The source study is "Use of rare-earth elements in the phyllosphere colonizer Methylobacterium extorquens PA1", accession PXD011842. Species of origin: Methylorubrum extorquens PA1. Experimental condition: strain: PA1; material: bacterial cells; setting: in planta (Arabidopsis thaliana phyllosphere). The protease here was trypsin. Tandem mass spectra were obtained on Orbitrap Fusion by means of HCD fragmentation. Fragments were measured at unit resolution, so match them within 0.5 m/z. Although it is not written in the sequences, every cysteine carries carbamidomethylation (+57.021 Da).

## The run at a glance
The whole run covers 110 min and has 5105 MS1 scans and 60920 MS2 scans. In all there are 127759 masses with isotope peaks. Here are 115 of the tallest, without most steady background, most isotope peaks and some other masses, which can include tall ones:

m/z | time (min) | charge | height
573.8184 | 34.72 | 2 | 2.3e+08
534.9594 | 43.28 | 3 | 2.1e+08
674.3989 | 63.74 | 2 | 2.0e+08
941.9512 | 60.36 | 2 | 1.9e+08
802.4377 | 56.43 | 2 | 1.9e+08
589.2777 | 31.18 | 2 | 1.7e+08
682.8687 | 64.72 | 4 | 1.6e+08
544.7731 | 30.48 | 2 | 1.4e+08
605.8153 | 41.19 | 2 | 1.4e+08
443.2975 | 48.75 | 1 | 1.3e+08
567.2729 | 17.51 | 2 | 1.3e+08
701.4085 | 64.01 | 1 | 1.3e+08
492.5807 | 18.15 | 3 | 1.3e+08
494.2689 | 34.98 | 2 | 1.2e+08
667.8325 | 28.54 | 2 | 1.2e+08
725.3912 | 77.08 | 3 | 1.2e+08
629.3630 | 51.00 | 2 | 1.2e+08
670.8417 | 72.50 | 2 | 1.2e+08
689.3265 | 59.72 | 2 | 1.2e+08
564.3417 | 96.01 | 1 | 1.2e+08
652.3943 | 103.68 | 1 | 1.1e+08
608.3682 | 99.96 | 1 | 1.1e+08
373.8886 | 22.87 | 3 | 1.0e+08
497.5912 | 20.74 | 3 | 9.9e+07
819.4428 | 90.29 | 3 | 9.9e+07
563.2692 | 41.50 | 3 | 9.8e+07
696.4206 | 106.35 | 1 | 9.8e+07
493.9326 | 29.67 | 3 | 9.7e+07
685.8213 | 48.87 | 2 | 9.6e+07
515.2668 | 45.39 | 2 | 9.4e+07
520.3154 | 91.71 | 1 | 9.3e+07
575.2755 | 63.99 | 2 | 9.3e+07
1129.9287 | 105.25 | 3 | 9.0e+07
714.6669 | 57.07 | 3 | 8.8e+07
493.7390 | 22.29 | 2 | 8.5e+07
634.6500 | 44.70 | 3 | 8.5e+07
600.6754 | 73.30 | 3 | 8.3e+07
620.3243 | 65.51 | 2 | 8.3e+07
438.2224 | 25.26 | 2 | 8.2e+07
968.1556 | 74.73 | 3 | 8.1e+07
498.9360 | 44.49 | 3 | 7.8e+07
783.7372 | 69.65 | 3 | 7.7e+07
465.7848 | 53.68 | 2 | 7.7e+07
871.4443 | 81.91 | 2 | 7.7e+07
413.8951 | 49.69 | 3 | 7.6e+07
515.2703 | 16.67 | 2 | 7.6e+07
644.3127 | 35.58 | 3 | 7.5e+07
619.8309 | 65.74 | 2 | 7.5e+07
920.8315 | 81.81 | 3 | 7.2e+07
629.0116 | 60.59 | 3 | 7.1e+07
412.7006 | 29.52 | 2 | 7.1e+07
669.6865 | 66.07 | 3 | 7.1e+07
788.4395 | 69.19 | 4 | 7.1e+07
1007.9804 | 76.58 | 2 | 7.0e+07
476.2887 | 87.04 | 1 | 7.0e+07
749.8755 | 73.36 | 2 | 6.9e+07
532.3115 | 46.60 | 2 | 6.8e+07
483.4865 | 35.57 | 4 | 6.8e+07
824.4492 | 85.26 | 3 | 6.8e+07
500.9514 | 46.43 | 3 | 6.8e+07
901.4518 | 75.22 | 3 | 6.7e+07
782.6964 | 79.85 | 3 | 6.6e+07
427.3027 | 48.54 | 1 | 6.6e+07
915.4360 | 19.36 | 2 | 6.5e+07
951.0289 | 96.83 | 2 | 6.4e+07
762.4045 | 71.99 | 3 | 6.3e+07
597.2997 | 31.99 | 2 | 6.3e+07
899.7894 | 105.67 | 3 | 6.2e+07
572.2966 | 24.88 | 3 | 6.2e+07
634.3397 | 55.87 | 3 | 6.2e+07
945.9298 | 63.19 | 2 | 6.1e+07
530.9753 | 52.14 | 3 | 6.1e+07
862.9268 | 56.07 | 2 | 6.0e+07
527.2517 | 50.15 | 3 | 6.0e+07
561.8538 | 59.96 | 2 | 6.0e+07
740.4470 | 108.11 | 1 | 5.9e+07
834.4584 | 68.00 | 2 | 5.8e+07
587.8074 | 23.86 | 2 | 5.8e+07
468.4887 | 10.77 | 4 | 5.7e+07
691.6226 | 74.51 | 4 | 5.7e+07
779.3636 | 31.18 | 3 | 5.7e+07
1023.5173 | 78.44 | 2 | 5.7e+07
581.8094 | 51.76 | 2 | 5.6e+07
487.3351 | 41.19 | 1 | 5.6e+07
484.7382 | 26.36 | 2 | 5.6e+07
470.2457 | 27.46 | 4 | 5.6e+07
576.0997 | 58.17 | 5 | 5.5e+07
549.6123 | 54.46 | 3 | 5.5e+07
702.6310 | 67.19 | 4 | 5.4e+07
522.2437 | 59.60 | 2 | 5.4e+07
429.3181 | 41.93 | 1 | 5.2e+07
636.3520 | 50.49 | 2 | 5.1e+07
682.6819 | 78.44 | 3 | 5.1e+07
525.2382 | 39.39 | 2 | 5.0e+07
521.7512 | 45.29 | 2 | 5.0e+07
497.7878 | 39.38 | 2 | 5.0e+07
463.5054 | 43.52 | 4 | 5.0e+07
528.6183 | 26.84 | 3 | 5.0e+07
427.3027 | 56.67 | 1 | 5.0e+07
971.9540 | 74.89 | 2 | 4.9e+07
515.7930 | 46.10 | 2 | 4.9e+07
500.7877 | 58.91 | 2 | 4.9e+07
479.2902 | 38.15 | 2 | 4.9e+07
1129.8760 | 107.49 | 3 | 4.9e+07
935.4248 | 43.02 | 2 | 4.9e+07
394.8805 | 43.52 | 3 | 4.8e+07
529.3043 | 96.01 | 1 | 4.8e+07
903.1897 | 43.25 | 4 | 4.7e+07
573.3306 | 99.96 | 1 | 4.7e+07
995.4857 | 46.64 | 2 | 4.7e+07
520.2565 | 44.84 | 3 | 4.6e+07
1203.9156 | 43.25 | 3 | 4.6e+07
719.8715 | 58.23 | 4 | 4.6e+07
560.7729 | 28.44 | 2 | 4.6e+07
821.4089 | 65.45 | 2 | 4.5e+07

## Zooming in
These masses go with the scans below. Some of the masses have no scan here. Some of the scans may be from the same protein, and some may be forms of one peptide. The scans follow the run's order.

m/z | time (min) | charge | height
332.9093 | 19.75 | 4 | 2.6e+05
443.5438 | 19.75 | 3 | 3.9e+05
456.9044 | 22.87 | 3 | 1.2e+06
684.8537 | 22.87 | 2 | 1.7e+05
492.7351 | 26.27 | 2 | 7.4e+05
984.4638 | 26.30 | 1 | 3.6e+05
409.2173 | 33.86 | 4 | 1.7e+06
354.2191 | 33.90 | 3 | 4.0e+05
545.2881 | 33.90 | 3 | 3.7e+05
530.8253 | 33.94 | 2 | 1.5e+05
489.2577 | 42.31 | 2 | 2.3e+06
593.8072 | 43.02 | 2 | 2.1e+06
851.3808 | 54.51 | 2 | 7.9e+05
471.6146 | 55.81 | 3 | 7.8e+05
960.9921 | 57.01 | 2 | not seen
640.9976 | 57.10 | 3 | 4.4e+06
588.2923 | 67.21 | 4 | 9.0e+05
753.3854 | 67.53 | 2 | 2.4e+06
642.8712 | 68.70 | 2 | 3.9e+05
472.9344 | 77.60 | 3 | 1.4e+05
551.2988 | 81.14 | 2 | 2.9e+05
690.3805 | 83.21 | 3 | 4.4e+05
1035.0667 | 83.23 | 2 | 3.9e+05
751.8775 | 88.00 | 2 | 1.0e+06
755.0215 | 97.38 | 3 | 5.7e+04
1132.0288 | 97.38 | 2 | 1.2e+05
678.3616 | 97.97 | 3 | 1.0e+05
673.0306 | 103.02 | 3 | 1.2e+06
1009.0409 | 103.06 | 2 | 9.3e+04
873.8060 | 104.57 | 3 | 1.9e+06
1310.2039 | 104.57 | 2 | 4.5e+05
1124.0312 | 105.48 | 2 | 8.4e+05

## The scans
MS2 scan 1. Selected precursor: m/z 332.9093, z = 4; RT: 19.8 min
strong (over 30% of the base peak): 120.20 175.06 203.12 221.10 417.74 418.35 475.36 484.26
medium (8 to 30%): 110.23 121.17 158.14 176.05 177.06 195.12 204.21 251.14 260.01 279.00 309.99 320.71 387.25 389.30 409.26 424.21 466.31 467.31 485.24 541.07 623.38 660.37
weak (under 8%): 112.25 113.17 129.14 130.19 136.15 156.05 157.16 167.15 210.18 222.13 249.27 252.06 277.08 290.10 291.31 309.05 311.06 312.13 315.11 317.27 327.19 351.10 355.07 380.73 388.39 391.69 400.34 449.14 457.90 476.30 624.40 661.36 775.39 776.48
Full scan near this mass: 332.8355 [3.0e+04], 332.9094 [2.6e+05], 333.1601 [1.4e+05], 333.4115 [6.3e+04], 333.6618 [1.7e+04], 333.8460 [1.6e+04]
Top candidate: TFMDGHRPPDR, probability 99%
Fragment annotation: Imm-H (110.23) | Imm-F (120.20) | y1-NH3 (158.14) | y1 (175.06) | a2 (221.10) | b2 (249.27) | y6+++ (260.01) | y7+++ (279.00) | y2 (290.10) | y5++ (320.71) | y3 (387.25) | y6++ (389.30) | y7++ (417.74) | y4-H2O or y8-H2O++ (466.31) | y8++ (475.36) | y4 (484.26) | y4 isotope (485.24) | y9++ (541.07)

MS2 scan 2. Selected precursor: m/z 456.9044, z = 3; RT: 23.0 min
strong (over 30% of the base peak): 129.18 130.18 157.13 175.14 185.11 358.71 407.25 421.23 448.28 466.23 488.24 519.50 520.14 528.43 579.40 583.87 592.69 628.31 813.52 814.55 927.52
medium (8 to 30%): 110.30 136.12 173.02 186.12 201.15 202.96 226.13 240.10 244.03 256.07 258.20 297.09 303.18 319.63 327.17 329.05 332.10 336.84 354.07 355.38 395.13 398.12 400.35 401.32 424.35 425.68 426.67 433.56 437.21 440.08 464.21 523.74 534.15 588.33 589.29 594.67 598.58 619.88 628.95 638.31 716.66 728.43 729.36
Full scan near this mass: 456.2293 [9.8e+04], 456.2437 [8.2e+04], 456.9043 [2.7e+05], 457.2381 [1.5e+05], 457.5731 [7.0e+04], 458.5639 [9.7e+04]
Top candidate: IAEQNPHLYQR, probability 99%
Fragment annotation: Imm-Y (136.12) | a2 or y1-H2O (157.13) | y1 (175.14) | b2 (185.11) | y2 (303.18) | b6++ (327.17) | y5++ (358.71) | y6++ (407.25) | y3-H2O (448.28) | y7++ (464.21) | y3 (466.23) | y8++ (528.43) | y4 (579.40) | y9++ (592.69) | y10++ (628.31) | y6 (813.52) | y6 isotope (814.55) | y7 (927.52)

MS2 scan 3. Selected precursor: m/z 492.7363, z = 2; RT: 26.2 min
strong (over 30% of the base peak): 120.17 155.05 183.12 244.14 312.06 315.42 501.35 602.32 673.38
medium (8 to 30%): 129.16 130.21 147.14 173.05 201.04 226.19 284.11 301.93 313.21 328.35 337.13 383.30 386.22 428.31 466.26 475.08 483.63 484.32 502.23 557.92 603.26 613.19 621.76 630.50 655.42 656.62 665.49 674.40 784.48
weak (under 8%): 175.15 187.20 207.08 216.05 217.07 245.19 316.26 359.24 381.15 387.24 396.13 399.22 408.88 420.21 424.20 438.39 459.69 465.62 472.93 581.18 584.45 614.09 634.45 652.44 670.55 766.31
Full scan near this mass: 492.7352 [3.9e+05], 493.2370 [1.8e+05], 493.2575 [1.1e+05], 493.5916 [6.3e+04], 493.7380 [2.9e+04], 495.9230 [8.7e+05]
Top candidate: [Gln->pyro-Glu]-QAEATDAAPK, probability 99%
Fragment annotation: y1-H2O (129.16) | y1-NH3 (130.21) | y1 (147.14) | a2 (155.05) | b2 (183.12) | y2-H2O (226.19) | y2 (244.14) | a3 (284.11) | y6++ (301.93) | b3 (312.06) | y3 (315.42) | y7++ (337.13) | b4 (383.30) | y4 (386.22) | y4 isotope (387.24) | b5-H2O (466.26) | precursor-H2O++ (483.63) | y5 (501.35) | y5 isotope (502.23) | b6-H2O (581.18) | y6-H2O (584.45) | y6 (602.32) | y6 isotope (603.26) | y7-H2O (655.42) | y7 (673.38) | y7 isotope (674.40) | y8-H2O (784.48)

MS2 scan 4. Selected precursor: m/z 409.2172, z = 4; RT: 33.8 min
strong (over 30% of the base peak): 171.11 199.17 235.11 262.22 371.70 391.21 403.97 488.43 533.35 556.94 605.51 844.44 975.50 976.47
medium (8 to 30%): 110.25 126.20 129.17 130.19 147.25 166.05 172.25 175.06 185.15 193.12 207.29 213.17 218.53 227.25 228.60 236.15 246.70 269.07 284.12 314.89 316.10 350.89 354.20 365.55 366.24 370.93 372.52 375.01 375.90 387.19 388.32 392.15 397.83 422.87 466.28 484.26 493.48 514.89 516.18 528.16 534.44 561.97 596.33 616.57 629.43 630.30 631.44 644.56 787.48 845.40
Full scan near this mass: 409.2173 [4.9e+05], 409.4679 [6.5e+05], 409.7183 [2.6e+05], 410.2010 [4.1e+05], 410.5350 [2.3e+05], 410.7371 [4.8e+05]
Top candidate: VVLLPHMGSATHESR, probability 99%
Fragment annotation: Imm-H (110.25) | a2 (171.11) | y1 (175.06) | b2 (199.17) | y2 (262.22) | y6++ (350.89) | y10+++ (371.70) | y3 (391.21) | y3 isotope (392.15) | y11+++ (403.97) | y8++ (422.87) | y9++ (488.43) | y4 (528.16) | y10++ (556.94) | y11++ (605.51) | y5 (629.43) | a6 (631.44) | y7 (787.48) | y8 (844.44) | y8 isotope (845.40) | y9 (975.50) | y9 isotope (976.47)

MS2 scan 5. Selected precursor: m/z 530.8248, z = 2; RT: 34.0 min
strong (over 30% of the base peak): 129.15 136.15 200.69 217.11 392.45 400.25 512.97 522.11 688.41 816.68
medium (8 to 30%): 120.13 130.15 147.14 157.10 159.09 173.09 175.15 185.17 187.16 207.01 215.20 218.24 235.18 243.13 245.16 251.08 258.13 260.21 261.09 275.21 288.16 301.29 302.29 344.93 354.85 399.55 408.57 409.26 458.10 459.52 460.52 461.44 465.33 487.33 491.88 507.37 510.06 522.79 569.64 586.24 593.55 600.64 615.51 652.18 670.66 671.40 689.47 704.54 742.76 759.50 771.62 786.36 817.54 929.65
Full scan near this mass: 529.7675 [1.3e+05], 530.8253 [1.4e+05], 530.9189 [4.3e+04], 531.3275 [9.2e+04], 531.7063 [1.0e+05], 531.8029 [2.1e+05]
Top candidate: MIKSELVLK, probability 98%
Fragment annotation: y1-H2O (129.15) | y1 (147.14) | a2 (217.11) | b2 (245.16) | y2 (260.21) | y5++ (301.29) | y6++ (344.93) | y8++ (465.33) | precursor-H2O++ (522.11) | y6-NH3 (671.40) | y6 (688.41) | y6 isotope (689.47) | y7 (816.68) | y7 isotope (817.54) | y8 (929.65)

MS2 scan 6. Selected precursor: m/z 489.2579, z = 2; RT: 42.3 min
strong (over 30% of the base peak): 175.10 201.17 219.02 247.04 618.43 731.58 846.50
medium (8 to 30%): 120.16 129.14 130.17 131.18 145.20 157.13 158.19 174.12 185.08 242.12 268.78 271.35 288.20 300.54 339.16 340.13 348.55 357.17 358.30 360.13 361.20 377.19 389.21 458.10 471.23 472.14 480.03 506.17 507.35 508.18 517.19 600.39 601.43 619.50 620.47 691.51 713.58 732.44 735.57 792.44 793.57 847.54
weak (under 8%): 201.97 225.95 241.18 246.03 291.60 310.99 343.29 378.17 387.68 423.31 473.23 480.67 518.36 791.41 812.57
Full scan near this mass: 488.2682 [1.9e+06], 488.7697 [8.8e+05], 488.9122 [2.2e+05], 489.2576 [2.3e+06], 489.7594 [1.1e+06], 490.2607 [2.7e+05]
Top candidate: MDLQTTIR, probability 99%
Fragment annotation: y1-H2O (157.13) | y1 (175.10) | a2 (219.02) | b2 (247.04) | y2 (288.20) | b3 (360.13) | y3 (389.21) | b4-NH3 (471.23) | y5-H2O (600.39) | y5 (618.43) | y5 isotope (619.50) | y6 (731.58) | y6 isotope (732.44) | y7 (846.50) | y7 isotope (847.54)

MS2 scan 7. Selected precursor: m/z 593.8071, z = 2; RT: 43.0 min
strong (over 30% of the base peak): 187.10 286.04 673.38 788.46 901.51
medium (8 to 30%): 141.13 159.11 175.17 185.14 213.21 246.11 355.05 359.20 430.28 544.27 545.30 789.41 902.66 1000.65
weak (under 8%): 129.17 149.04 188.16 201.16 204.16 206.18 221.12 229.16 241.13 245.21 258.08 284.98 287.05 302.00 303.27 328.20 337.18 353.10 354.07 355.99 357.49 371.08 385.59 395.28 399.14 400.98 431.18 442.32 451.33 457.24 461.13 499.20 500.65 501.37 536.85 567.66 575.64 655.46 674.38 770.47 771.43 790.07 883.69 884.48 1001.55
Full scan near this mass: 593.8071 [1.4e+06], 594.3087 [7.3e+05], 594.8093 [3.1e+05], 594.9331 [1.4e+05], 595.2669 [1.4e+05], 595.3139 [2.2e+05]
Top candidate: GEVIDENALAR, probability 99%
Fragment annotation: a2 (159.11) | y1 (175.17) | b2 (187.10) | y2-NH3 (229.16) | y2 (246.11) | a3 (258.08) | b3 (286.04) | y6++ (337.18) | y3 (359.20) | b4 (399.14) | y4 (430.28) | y4 isotope (431.18) | y8++ (451.33) | y5 (544.27) | y6-H2O (655.46) | y6 (673.38) | y6 isotope (674.38) | y7-H2O (770.47) | y7-NH3 (771.43) | y7 (788.46) | y7 isotope (789.41) | y8 (901.51) | y8 isotope (902.66) | y9 (1000.65) | y9 isotope (1001.55)

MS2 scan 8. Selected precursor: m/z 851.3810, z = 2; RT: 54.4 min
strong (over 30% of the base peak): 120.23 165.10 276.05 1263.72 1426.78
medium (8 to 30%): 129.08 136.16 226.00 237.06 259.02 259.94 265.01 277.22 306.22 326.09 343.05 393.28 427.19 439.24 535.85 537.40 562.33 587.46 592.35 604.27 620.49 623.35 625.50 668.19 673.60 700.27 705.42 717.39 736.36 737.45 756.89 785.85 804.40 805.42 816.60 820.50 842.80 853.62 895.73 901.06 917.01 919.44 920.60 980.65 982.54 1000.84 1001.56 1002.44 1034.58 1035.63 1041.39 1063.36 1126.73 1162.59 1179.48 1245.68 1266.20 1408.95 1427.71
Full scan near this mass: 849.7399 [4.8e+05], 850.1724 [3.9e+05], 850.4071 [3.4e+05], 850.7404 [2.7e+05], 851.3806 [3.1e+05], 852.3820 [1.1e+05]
Top candidate: FQYTQDDLEQQMR, probability 99%
Fragment annotation: Imm-Y (136.16) | b2 (276.05) | y2 (306.22) | b3 (439.24) | y4 (562.33) | y6 (804.40) | y7 (919.44) | y8 (1034.58) | y8 isotope (1035.63) | y9 (1162.59) | y10 (1263.72) | y11 (1426.78) | y11 isotope (1427.71)

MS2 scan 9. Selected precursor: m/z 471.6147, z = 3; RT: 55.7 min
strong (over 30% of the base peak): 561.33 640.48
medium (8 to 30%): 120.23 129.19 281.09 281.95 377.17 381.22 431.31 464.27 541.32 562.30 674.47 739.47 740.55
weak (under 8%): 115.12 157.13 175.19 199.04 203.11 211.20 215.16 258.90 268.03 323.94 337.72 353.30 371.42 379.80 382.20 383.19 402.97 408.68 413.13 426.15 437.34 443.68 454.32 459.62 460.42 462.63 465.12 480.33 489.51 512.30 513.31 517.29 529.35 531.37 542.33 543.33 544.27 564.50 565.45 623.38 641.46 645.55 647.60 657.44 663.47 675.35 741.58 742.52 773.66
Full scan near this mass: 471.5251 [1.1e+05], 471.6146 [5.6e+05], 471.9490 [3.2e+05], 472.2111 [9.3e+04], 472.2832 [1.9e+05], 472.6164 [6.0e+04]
Top candidate: KMPLAVVLPSTTR, probability 99%
Fragment annotation: y1-H2O (157.13) | y1 (175.19) | y5++ (281.09) | y6++ (337.72) | y3 (377.17) | y4 (464.27) | y4 isotope (465.12) | b5 (541.32) | b5 isotope (542.33) | y5-H2O (543.33) | y5 (561.33) | y5 isotope (562.30) | b6 (640.48) | b6 isotope (641.46) | y6 (674.47) | y6 isotope (675.35) | b7 (739.47) | b7 isotope (740.55)

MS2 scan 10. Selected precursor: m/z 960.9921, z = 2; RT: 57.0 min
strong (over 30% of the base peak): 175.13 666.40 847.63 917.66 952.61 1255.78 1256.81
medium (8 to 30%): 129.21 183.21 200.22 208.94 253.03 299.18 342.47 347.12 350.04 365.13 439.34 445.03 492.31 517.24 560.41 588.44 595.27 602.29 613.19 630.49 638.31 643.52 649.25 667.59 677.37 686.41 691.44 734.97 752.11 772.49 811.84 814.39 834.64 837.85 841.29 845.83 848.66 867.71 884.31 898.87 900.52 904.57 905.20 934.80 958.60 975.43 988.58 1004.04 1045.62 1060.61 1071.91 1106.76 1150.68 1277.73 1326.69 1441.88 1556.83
Top candidate: LNHDDAPLSQEALSAAIR, probability 99%
Fragment annotation: y1 (175.13) | a2 (200.22) | b3-H2O (347.12) | b3 (365.13) | y5 (517.24) | b5 (595.27) | y6 (630.49) | a6 (638.31) | b6-NH3 (649.25) | b6 (666.40) | b6 isotope (667.59) | y16++ (847.63) | y17++ (904.57) | y9 (958.60) | y10 (1045.62) | y12 (1255.78) | y12 isotope (1256.81) | y13 (1326.69) | y14 (1441.88) | y15 (1556.83)

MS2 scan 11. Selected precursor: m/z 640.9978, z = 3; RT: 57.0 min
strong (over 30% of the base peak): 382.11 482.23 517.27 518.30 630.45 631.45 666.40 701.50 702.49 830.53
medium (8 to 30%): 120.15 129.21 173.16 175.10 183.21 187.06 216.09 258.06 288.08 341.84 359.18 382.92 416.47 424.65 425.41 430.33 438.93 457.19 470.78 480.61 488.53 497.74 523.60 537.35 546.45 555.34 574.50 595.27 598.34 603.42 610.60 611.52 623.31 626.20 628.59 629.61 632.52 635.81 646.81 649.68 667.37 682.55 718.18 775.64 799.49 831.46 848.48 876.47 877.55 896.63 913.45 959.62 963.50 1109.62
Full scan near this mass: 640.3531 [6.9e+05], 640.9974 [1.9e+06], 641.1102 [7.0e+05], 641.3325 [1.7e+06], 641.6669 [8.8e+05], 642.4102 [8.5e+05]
Same neutral mass as scan 10, at another charge and at about the same time. The peaks in common include that scan's b5, b6, y1, y5 and y6.
Top candidate: LNHDDAPLSQEALSAAIR, probability 99%
Fragment annotation: y1 (175.10) | b3++ (183.21) | y3 (359.18) | b7++ (382.11) | y4 (430.33) | b8++ (438.93) | b9++ (482.23) | y5 (517.27) | y5 isotope (518.30) | y10++ (523.60) | b10-H2O++ (537.35) | b10++ (546.45) | b5 (595.27) | y12++ (628.59) | y6 (630.45) | b6 (666.40) | b6 isotope (667.37) | y7 (701.50) | y7 isotope (702.49) | y8 (830.53) | y8 isotope (831.46) | a8 (848.48) | b8 (876.47) | b8 isotope (877.55) | b9 (963.50)

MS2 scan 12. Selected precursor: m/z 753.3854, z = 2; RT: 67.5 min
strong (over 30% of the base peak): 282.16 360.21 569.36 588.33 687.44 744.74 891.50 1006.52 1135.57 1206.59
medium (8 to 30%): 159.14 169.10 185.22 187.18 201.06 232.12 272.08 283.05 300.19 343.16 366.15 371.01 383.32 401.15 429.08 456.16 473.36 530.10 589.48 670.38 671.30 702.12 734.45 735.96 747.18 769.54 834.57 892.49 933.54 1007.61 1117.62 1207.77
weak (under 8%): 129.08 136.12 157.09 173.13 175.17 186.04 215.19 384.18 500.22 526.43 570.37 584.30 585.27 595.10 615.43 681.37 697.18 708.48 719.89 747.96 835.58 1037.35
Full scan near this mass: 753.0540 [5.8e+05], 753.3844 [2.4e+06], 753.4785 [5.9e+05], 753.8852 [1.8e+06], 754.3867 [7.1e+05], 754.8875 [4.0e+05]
Top candidate: VSLAEDGFVDIQGR, probability 99%
Fragment annotation: y1-H2O (157.09) | a2 (159.14) | b2-H2O (169.10) | y1 (175.17) | b2 (187.18) | y2-NH3 (215.19) | y2 (232.12) | a3 (272.08) | b3-H2O (282.16) | b3 (300.19) | y3-NH3 or a4 (343.16) | y3 (360.21) | y4 (473.36) | b5 (500.22) | y5 (588.33) | y5 isotope (589.48) | b6 (615.43) | y6-NH3 (670.38) | y6-NH3 isotope (671.30) | y6 (687.44) | precursor-H2O++ (744.74) | y7 (834.57) | y7 isotope (835.58) | y8 (891.50) | y8 isotope (892.49) | y9 (1006.52) | y9 isotope (1007.61) | y10-H2O (1117.62) | y10 (1135.57) | y11 (1206.59) | y11 isotope (1207.77)

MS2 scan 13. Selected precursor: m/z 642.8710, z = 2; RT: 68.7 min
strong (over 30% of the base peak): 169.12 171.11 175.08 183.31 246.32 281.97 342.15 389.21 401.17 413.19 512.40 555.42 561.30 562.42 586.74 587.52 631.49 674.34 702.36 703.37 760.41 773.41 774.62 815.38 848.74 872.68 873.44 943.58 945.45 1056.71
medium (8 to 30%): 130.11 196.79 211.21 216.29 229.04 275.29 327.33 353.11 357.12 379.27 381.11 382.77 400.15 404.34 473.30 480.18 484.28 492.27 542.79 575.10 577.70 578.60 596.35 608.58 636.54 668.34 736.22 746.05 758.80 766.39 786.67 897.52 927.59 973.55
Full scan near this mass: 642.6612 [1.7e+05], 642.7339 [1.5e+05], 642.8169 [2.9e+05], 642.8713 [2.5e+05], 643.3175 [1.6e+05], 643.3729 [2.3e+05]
Against scan 9, the neutral mass is about 128.09 Da lighter. The peaks in common include scan 9's y1, y5 and y6. Moved by the same mass: scan 9's b5 to 413.19 (b4 here), b6 to 512.40 (b5 here).
Top candidate: MPLAVVLPSTTR, probability 99%
Fragment annotation: y1 (175.08) | b2-H2O (211.21) | b2 (229.04) | b3 (342.15) | b4 (413.19) | a5 (484.28) | b5 (512.40) | y5 (561.30) | y5 isotope (562.42) | y6 (674.34) | y7 (773.41) | y8 (872.68) | y9 (943.58) | y10 (1056.71)

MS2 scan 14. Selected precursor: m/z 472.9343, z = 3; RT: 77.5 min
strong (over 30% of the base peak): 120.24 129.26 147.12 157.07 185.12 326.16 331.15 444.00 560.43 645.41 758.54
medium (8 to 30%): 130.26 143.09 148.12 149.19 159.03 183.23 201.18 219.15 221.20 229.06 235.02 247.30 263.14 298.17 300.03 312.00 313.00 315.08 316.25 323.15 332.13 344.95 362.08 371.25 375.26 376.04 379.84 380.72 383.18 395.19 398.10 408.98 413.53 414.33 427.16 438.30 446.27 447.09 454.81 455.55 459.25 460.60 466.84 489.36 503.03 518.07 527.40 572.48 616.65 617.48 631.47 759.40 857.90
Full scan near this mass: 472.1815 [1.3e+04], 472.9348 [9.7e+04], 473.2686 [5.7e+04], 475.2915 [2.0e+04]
Top candidate: SPLDFVLWKPSK, probability 99%
Fragment annotation: Imm-F (120.24) | y1 (147.12) | a2 (157.07) | Imm-W (159.03) | b2 (185.12) | b3 (298.17) | y3 (331.15) | y6++ (379.84) | b4-H2O (395.19) | y11+++ (444.00) | y4 (459.25) | y8++ (503.03) | y9++ (560.43) | y5 (645.41) | y6 (758.54) | y6 isotope (759.40)

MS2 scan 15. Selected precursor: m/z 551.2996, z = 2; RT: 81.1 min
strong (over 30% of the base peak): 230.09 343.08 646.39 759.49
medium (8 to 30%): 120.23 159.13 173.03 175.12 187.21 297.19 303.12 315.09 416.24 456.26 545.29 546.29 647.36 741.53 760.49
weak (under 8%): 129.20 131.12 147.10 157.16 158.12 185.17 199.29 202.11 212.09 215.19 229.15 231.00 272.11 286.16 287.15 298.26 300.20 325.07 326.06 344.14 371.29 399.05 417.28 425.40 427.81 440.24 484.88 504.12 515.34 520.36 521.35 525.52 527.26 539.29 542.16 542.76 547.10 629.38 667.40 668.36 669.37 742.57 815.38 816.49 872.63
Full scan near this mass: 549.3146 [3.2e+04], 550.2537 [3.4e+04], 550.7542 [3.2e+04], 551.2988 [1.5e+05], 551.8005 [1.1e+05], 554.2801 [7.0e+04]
Top candidate: [Carbamyl]-DAILTELQR, probability 85%; or anything else, probability 15%
Fragment annotation: a1 (131.12) | y1-H2O (157.16) | b1 (159.13) | y1 (175.12) | a2 (202.11) | b2-H2O (212.09) | b2 (230.09) | y2-NH3 (286.16) | y2 (303.12) | a3 (315.09) | b3-H2O (325.07) | b3 (343.08) | y3 (416.24) | y3 isotope (417.28) | b4 (456.26) | y4-H2O (527.26) | b5-H2O (539.29) | y4 (545.29) | y4 isotope (546.29) | y5-NH3 (629.38) | y5 (646.39) | y5 isotope (647.36) | b6-H2O (668.36) | b6-H2O isotope (669.37) | y6-H2O (741.53) | y6-H2O isotope (742.57) | y6 (759.49) | y6 isotope (760.49)

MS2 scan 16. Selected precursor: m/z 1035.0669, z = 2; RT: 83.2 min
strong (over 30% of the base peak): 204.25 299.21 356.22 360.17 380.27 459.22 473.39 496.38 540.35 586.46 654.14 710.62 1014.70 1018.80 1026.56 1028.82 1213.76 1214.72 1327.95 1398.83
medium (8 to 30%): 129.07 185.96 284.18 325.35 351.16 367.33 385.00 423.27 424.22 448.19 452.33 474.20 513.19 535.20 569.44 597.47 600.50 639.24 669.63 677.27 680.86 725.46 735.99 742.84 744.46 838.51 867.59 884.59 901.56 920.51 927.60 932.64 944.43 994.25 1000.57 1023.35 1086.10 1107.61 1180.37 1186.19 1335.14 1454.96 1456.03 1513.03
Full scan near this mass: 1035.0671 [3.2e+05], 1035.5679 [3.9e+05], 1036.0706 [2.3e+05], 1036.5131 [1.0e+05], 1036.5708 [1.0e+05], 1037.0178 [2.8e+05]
Top candidate: GAGTSLAGGAIAQEDAIILGVGK, probability 90%
Fragment annotation: b2 (129.07) | y2 (204.25) | b5-H2O (356.22) | y4 (360.17) | y5 (473.39) | b7-H2O (540.35) | y6-NH3 (569.44) | y6 (586.46) | b8-H2O (597.47) | b10-H2O (725.46) | b11-H2O (838.51) | y9-H2O (867.59) | b12 (927.60) | y10 (1014.70) | precursor-H2O++ (1026.56) | y12 (1213.76) | y15 (1454.96) | y15 isotope (1456.03)

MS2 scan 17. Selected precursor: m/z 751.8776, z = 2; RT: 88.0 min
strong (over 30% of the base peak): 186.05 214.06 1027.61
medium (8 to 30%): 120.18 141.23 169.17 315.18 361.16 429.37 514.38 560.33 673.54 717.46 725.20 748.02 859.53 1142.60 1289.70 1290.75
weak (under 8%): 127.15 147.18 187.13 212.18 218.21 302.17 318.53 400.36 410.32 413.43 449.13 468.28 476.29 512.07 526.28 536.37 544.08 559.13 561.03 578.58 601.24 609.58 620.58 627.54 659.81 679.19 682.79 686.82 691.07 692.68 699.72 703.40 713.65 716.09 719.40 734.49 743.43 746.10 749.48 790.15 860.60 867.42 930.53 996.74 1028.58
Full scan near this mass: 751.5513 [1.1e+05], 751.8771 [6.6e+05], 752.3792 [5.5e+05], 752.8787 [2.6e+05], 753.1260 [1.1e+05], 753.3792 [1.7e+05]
Top candidate: NVFDPAWLMNPAK, probability 99%
Fragment annotation: Imm-F (120.18) | y1 (147.18) | a2 (186.05) | b2 (214.06) | y2 (218.21) | y3 (315.18) | b3 (361.16) | y4 (429.37) | b4 (476.29) | y9++ (514.38) | y5 (560.33) | y6 (673.54) | y7 (859.53) | y7 isotope (860.60) | y8 (930.53) | y9 (1027.61) | y9 isotope (1028.58) | y10 (1142.60) | y11 (1289.70) | y11 isotope (1290.75)

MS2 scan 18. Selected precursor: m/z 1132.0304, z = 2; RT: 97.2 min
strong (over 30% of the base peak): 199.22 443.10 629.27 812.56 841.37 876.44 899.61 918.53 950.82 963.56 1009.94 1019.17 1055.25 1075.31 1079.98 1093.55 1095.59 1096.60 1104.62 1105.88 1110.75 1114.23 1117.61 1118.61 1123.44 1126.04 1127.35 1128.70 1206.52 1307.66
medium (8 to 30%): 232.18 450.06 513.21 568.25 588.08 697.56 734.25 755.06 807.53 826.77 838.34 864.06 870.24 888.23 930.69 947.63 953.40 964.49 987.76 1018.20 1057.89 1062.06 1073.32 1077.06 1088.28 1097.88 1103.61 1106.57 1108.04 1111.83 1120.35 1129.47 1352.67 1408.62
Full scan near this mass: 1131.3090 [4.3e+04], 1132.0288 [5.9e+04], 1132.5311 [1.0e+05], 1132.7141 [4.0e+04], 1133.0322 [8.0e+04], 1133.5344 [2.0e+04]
Top candidate: IIPDDDWTTGWSPTWM[Oxidation]LGR, probability 99%
Fragment annotation: a2 (199.22) | y2 (232.18) | y7 (876.44) | y8 (963.56) | y8 isotope (964.49) | y17++ (1019.17) | y10 (1206.52) | y11 (1307.66) | y12 (1408.62)

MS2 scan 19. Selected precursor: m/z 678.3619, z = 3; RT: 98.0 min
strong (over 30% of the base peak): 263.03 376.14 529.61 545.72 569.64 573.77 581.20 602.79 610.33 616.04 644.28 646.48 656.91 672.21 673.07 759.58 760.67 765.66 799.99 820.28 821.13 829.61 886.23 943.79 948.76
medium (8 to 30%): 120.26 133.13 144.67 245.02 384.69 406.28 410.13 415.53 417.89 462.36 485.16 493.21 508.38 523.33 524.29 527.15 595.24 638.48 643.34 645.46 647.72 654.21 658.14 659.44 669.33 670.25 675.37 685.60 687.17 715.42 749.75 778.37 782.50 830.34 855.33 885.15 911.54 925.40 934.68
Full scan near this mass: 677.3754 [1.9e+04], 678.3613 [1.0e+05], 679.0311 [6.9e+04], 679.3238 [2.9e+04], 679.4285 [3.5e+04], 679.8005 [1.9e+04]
Top candidate: M[Oxidation]DLQTTIRDAILTELQR, probability 99%
Fragment annotation: a1 (120.26) | b2 (263.03) | b3 (376.14) | b9++ or y4 (545.72) | b10++ (581.20) | y5 (646.48) | b12-H2O++ (685.60) | y6 (759.58) | y13++ (765.66) | y14++ (829.61) | y15++ (886.23) | y16++ or y8 (943.79)

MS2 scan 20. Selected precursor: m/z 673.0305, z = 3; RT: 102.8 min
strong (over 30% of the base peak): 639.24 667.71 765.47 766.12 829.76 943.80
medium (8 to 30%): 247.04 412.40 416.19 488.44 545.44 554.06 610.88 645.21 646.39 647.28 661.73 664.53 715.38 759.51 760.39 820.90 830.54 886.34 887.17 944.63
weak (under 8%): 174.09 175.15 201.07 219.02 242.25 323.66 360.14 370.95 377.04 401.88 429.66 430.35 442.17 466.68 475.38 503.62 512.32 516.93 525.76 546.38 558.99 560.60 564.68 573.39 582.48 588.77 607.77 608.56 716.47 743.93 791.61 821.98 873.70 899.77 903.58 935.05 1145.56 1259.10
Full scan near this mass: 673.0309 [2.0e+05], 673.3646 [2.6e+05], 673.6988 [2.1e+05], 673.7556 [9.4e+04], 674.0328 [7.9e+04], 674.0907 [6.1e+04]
Against scan 19, this peptide measures about 15.99 Da lighter. The peaks in common include that scan's y5, y6, y13++, y14++ and y15++. Moved by the same mass, divided by the ion's charge: that scan's b2 to 247.04, b3 to 360.14, b10++ to 573.39.
Top candidate: MDLQTTIRDAILTELQR, probability 99%
Fragment annotation: y1 (175.15) | b2 (247.04) | b3 (360.14) | y3 (416.19) | b4 (488.44) | y4 (545.44) | b10++ (573.39) | y5 (646.39) | y5 isotope (647.28) | y11++ (664.53) | y12++ (715.38) | y6 (759.51) | y6 isotope (760.39) | y13++ (765.47) | y14-H2O++ or y14-NH3++ (820.90) | y14++ (829.76) | y15++ (886.34) | y16++ or y8 (943.80) | b10 (1145.56)

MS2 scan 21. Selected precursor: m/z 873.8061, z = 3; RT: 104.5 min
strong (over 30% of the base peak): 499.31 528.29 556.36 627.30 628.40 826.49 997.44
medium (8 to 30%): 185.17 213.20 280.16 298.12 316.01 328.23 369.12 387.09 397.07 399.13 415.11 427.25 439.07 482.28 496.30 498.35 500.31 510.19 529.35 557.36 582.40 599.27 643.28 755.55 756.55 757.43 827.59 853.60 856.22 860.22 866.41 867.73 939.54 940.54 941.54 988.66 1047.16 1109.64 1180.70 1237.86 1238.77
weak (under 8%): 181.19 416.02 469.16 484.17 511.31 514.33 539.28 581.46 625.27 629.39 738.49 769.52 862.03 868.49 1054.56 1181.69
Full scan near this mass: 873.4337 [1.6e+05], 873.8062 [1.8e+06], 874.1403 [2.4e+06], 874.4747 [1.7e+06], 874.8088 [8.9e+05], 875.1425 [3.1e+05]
Top candidate: EADVLVPTVTDEIGAGLLAQAGPNLR, probability 90%
Fragment annotation: b3-H2O (298.12) | b3 (316.01) | b4 (415.11) | y4-NH3 (482.28) | y4 (499.31) | b5-H2O (510.19) | b5-H2O isotope (511.31) | b5 (528.29) | b5 isotope (529.35) | y5-NH3 (539.28) | y5 (556.36) | y5 isotope (557.36) | b6 or y6 (627.30) | y7-NH3 (738.49) | y7 (755.55) | y8 (826.49) | y8 isotope (827.59) | y9 (939.54) | y20++ or b20++ (997.44) | y11 (1109.64) | y12 (1180.70) | y12 isotope (1181.69) | y13 (1237.86)

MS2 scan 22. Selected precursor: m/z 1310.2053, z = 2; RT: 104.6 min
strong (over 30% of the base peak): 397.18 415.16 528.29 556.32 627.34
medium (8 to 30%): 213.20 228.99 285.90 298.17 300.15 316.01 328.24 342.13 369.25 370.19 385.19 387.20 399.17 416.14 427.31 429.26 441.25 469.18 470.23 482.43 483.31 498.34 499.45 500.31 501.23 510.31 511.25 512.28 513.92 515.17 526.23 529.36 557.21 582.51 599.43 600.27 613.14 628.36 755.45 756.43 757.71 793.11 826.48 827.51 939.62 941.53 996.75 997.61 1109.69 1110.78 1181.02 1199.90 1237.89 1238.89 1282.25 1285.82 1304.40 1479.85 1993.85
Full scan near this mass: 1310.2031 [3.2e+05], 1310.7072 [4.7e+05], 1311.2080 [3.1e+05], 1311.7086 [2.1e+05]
The same neutral mass as scan 21, at another charge and at about the same time. Shared peaks include that scan's b3, b4, b5, y5, y7, y8, y9 and y11.
Top candidate: EADVLVPTVTDEIGAGLLAQAGPNLR, probability 99%
Fragment annotation: b3-H2O (298.17) | b3 (316.01) | y3-NH3 (385.19) | a4 (387.20) | b4-H2O (397.18) | b4 (415.16) | b4 isotope (416.14) | a5 (500.31) | b5-H2O (510.31) | b5 (528.29) | b5 isotope (529.36) | y5 (556.32) | y5 isotope (557.21) | a6 (599.43) | y6 or b6 (627.34) | y7 (755.45) | y8 (826.48) | y8 isotope (827.51) | y9 (939.62) | y11 (1109.69) | y11 isotope (1110.78) | y15 (1479.85)

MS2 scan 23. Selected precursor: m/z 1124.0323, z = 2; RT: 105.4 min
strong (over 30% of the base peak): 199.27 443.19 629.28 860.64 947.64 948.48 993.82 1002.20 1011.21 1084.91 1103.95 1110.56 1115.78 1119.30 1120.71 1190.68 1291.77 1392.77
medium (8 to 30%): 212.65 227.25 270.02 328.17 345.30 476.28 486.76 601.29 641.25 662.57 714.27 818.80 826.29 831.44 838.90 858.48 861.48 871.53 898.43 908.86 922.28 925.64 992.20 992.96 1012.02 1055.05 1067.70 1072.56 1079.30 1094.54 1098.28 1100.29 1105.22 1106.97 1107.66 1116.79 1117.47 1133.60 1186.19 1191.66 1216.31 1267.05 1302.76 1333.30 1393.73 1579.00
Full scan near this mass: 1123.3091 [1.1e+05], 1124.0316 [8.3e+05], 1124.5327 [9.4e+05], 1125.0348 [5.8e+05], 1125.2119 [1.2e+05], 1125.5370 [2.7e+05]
Against scan 18, this peptide measures about 16.00 Da lighter. Shifted by that mass: that scan's y7 to 860.64, y8 to 947.64, y10 to 1190.68, y11 to 1291.77, y12 to 1392.77.
Top candidate: IIPDDDWTTGWSPTWMLGR, probability 99%
Fragment annotation: a2 (199.27) | b2 (227.25) | y3 (345.30) | y4 (476.28) | y5 (662.57) | y7 (860.64) | y7 isotope (861.48) | y8 (947.64) | y8 isotope (948.48) | y17++ (1011.21) | y18++ (1067.70) | y9 (1133.60) | y10 (1190.68) | y10 isotope (1191.66) | y11 (1291.77) | y12 (1392.77) | y12 isotope (1393.73) | y13 (1579.00)

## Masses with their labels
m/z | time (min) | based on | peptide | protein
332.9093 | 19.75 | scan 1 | TFMDGHRPPDR | D-glycerate dehydrogenase (A0A1S1P7U0)
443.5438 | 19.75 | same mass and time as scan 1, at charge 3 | TFMDGHRPPDR | D-glycerate dehydrogenase (A0A1S1P7U0)
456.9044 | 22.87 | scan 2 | IAEQNPHLYQR | ihfB
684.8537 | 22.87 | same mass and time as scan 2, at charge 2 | IAEQNPHLYQR | ihfB
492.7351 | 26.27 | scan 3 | [Gln->pyro-Glu]-QAEATDAAPK | Uncharacterized protein (A0A2N9AVJ2)
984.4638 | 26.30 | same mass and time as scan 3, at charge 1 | [Gln->pyro-Glu]-QAEATDAAPK | Uncharacterized protein (A0A2N9AVJ2)
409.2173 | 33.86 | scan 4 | VVLLPHMGSATHESR | D-glycerate dehydrogenase (A0A1S1P7U0)
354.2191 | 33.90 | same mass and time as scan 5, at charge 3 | MIKSELVLK | ihfB
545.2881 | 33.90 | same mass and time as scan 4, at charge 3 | VVLLPHMGSATHESR | D-glycerate dehydrogenase (A0A1S1P7U0)
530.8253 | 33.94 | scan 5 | MIKSELVLK | ihfB
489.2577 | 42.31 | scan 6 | MDLQTTIR | Uncharacterized protein (A0A2N9AVJ2)
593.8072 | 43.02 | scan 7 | GEVIDENALAR | D-glycerate dehydrogenase (A0A1S1P7U0)
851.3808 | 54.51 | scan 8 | FQYTQDDLEQQMR | FAD-binding oxidoreductase (A0A1S1P747)
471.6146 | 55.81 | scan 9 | KMPLAVVLPSTTR | FAD-binding oxidoreductase (A0A1S1P747)
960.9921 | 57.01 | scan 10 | LNHDDAPLSQEALSAAIR | D-glycerate dehydrogenase (A0A1S1P7U0)
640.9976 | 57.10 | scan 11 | LNHDDAPLSQEALSAAIR | D-glycerate dehydrogenase (A0A1S1P7U0)
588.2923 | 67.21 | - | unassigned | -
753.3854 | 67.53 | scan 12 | VSLAEDGFVDIQGR | Uncharacterized protein (A0A2N9AVJ2)
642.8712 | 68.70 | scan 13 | MPLAVVLPSTTR | FAD-binding oxidoreductase (A0A1S1P747)
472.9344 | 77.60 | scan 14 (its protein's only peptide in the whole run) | SPLDFVLWKPSK | cysS (rests on one peptide)
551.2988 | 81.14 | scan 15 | [Carbamyl]-DAILTELQR | Uncharacterized protein (A0A2N9AVJ2)
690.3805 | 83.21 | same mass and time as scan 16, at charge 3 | GAGTSLAGGAIAQEDAIILGVGK | FAD-binding oxidoreductase (A0A1S1P747)
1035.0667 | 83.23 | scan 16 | GAGTSLAGGAIAQEDAIILGVGK | FAD-binding oxidoreductase (A0A1S1P747)
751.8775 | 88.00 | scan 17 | NVFDPAWLMNPAK | FAD-binding oxidoreductase (A0A1S1P747)
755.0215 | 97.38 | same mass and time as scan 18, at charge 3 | IIPDDDWTTGWSPTWM[Oxidation]LGR | D-glycerate dehydrogenase (A0A1S1P7U0)
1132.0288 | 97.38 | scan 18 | IIPDDDWTTGWSPTWM[Oxidation]LGR | D-glycerate dehydrogenase (A0A1S1P7U0)
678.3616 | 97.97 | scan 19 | M[Oxidation]DLQTTIRDAILTELQR | Uncharacterized protein (A0A2N9AVJ2)
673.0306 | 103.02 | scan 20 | MDLQTTIRDAILTELQR | Uncharacterized protein (A0A2N9AVJ2)
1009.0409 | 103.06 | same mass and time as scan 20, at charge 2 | MDLQTTIRDAILTELQR | Uncharacterized protein (A0A2N9AVJ2)
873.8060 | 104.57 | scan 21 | EADVLVPTVTDEIGAGLLAQAGPNLR | D-glycerate dehydrogenase (A0A1S1P7U0)
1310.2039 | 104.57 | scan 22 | EADVLVPTVTDEIGAGLLAQAGPNLR | D-glycerate dehydrogenase (A0A1S1P7U0)
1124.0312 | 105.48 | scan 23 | IIPDDDWTTGWSPTWMLGR | D-glycerate dehydrogenase (A0A1S1P7U0)

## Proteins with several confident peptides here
- Scans 1, 4, 7, 10, 11, 18, 21, 22 and 23: 6 peptides of D-glycerate dehydrogenase (BK022_06510, A0A1S1P7U0, Methylorubrum extorquens). These scans cover residues 32-75, 131-149, 247-257, 291-305 and 318-328 of its 334 residues.
- Scans 2 and 5: 2 peptides of Integration host factor subunit beta (ihfB, A0A1P8QLS1, Methylorubrum extorquens). These scans cover residues 1-20 of its 102 residues.
- Scans 3, 6, 12, 15, 19 and 20: 5 peptides of Uncharacterized protein (TK0001_4748, A0A2N9AVJ2, Methylorubrum extorquens). These scans cover residues 1-41 of its 59 residues.
- Scans 8, 9, 13, 16 and 17: 5 peptides of FAD-binding oxidoreductase (BK022_08880, A0A1S1P747, Methylorubrum extorquens). These scans cover residues 52-64, 84-106, 440-452 and 455-467 of its 477 residues.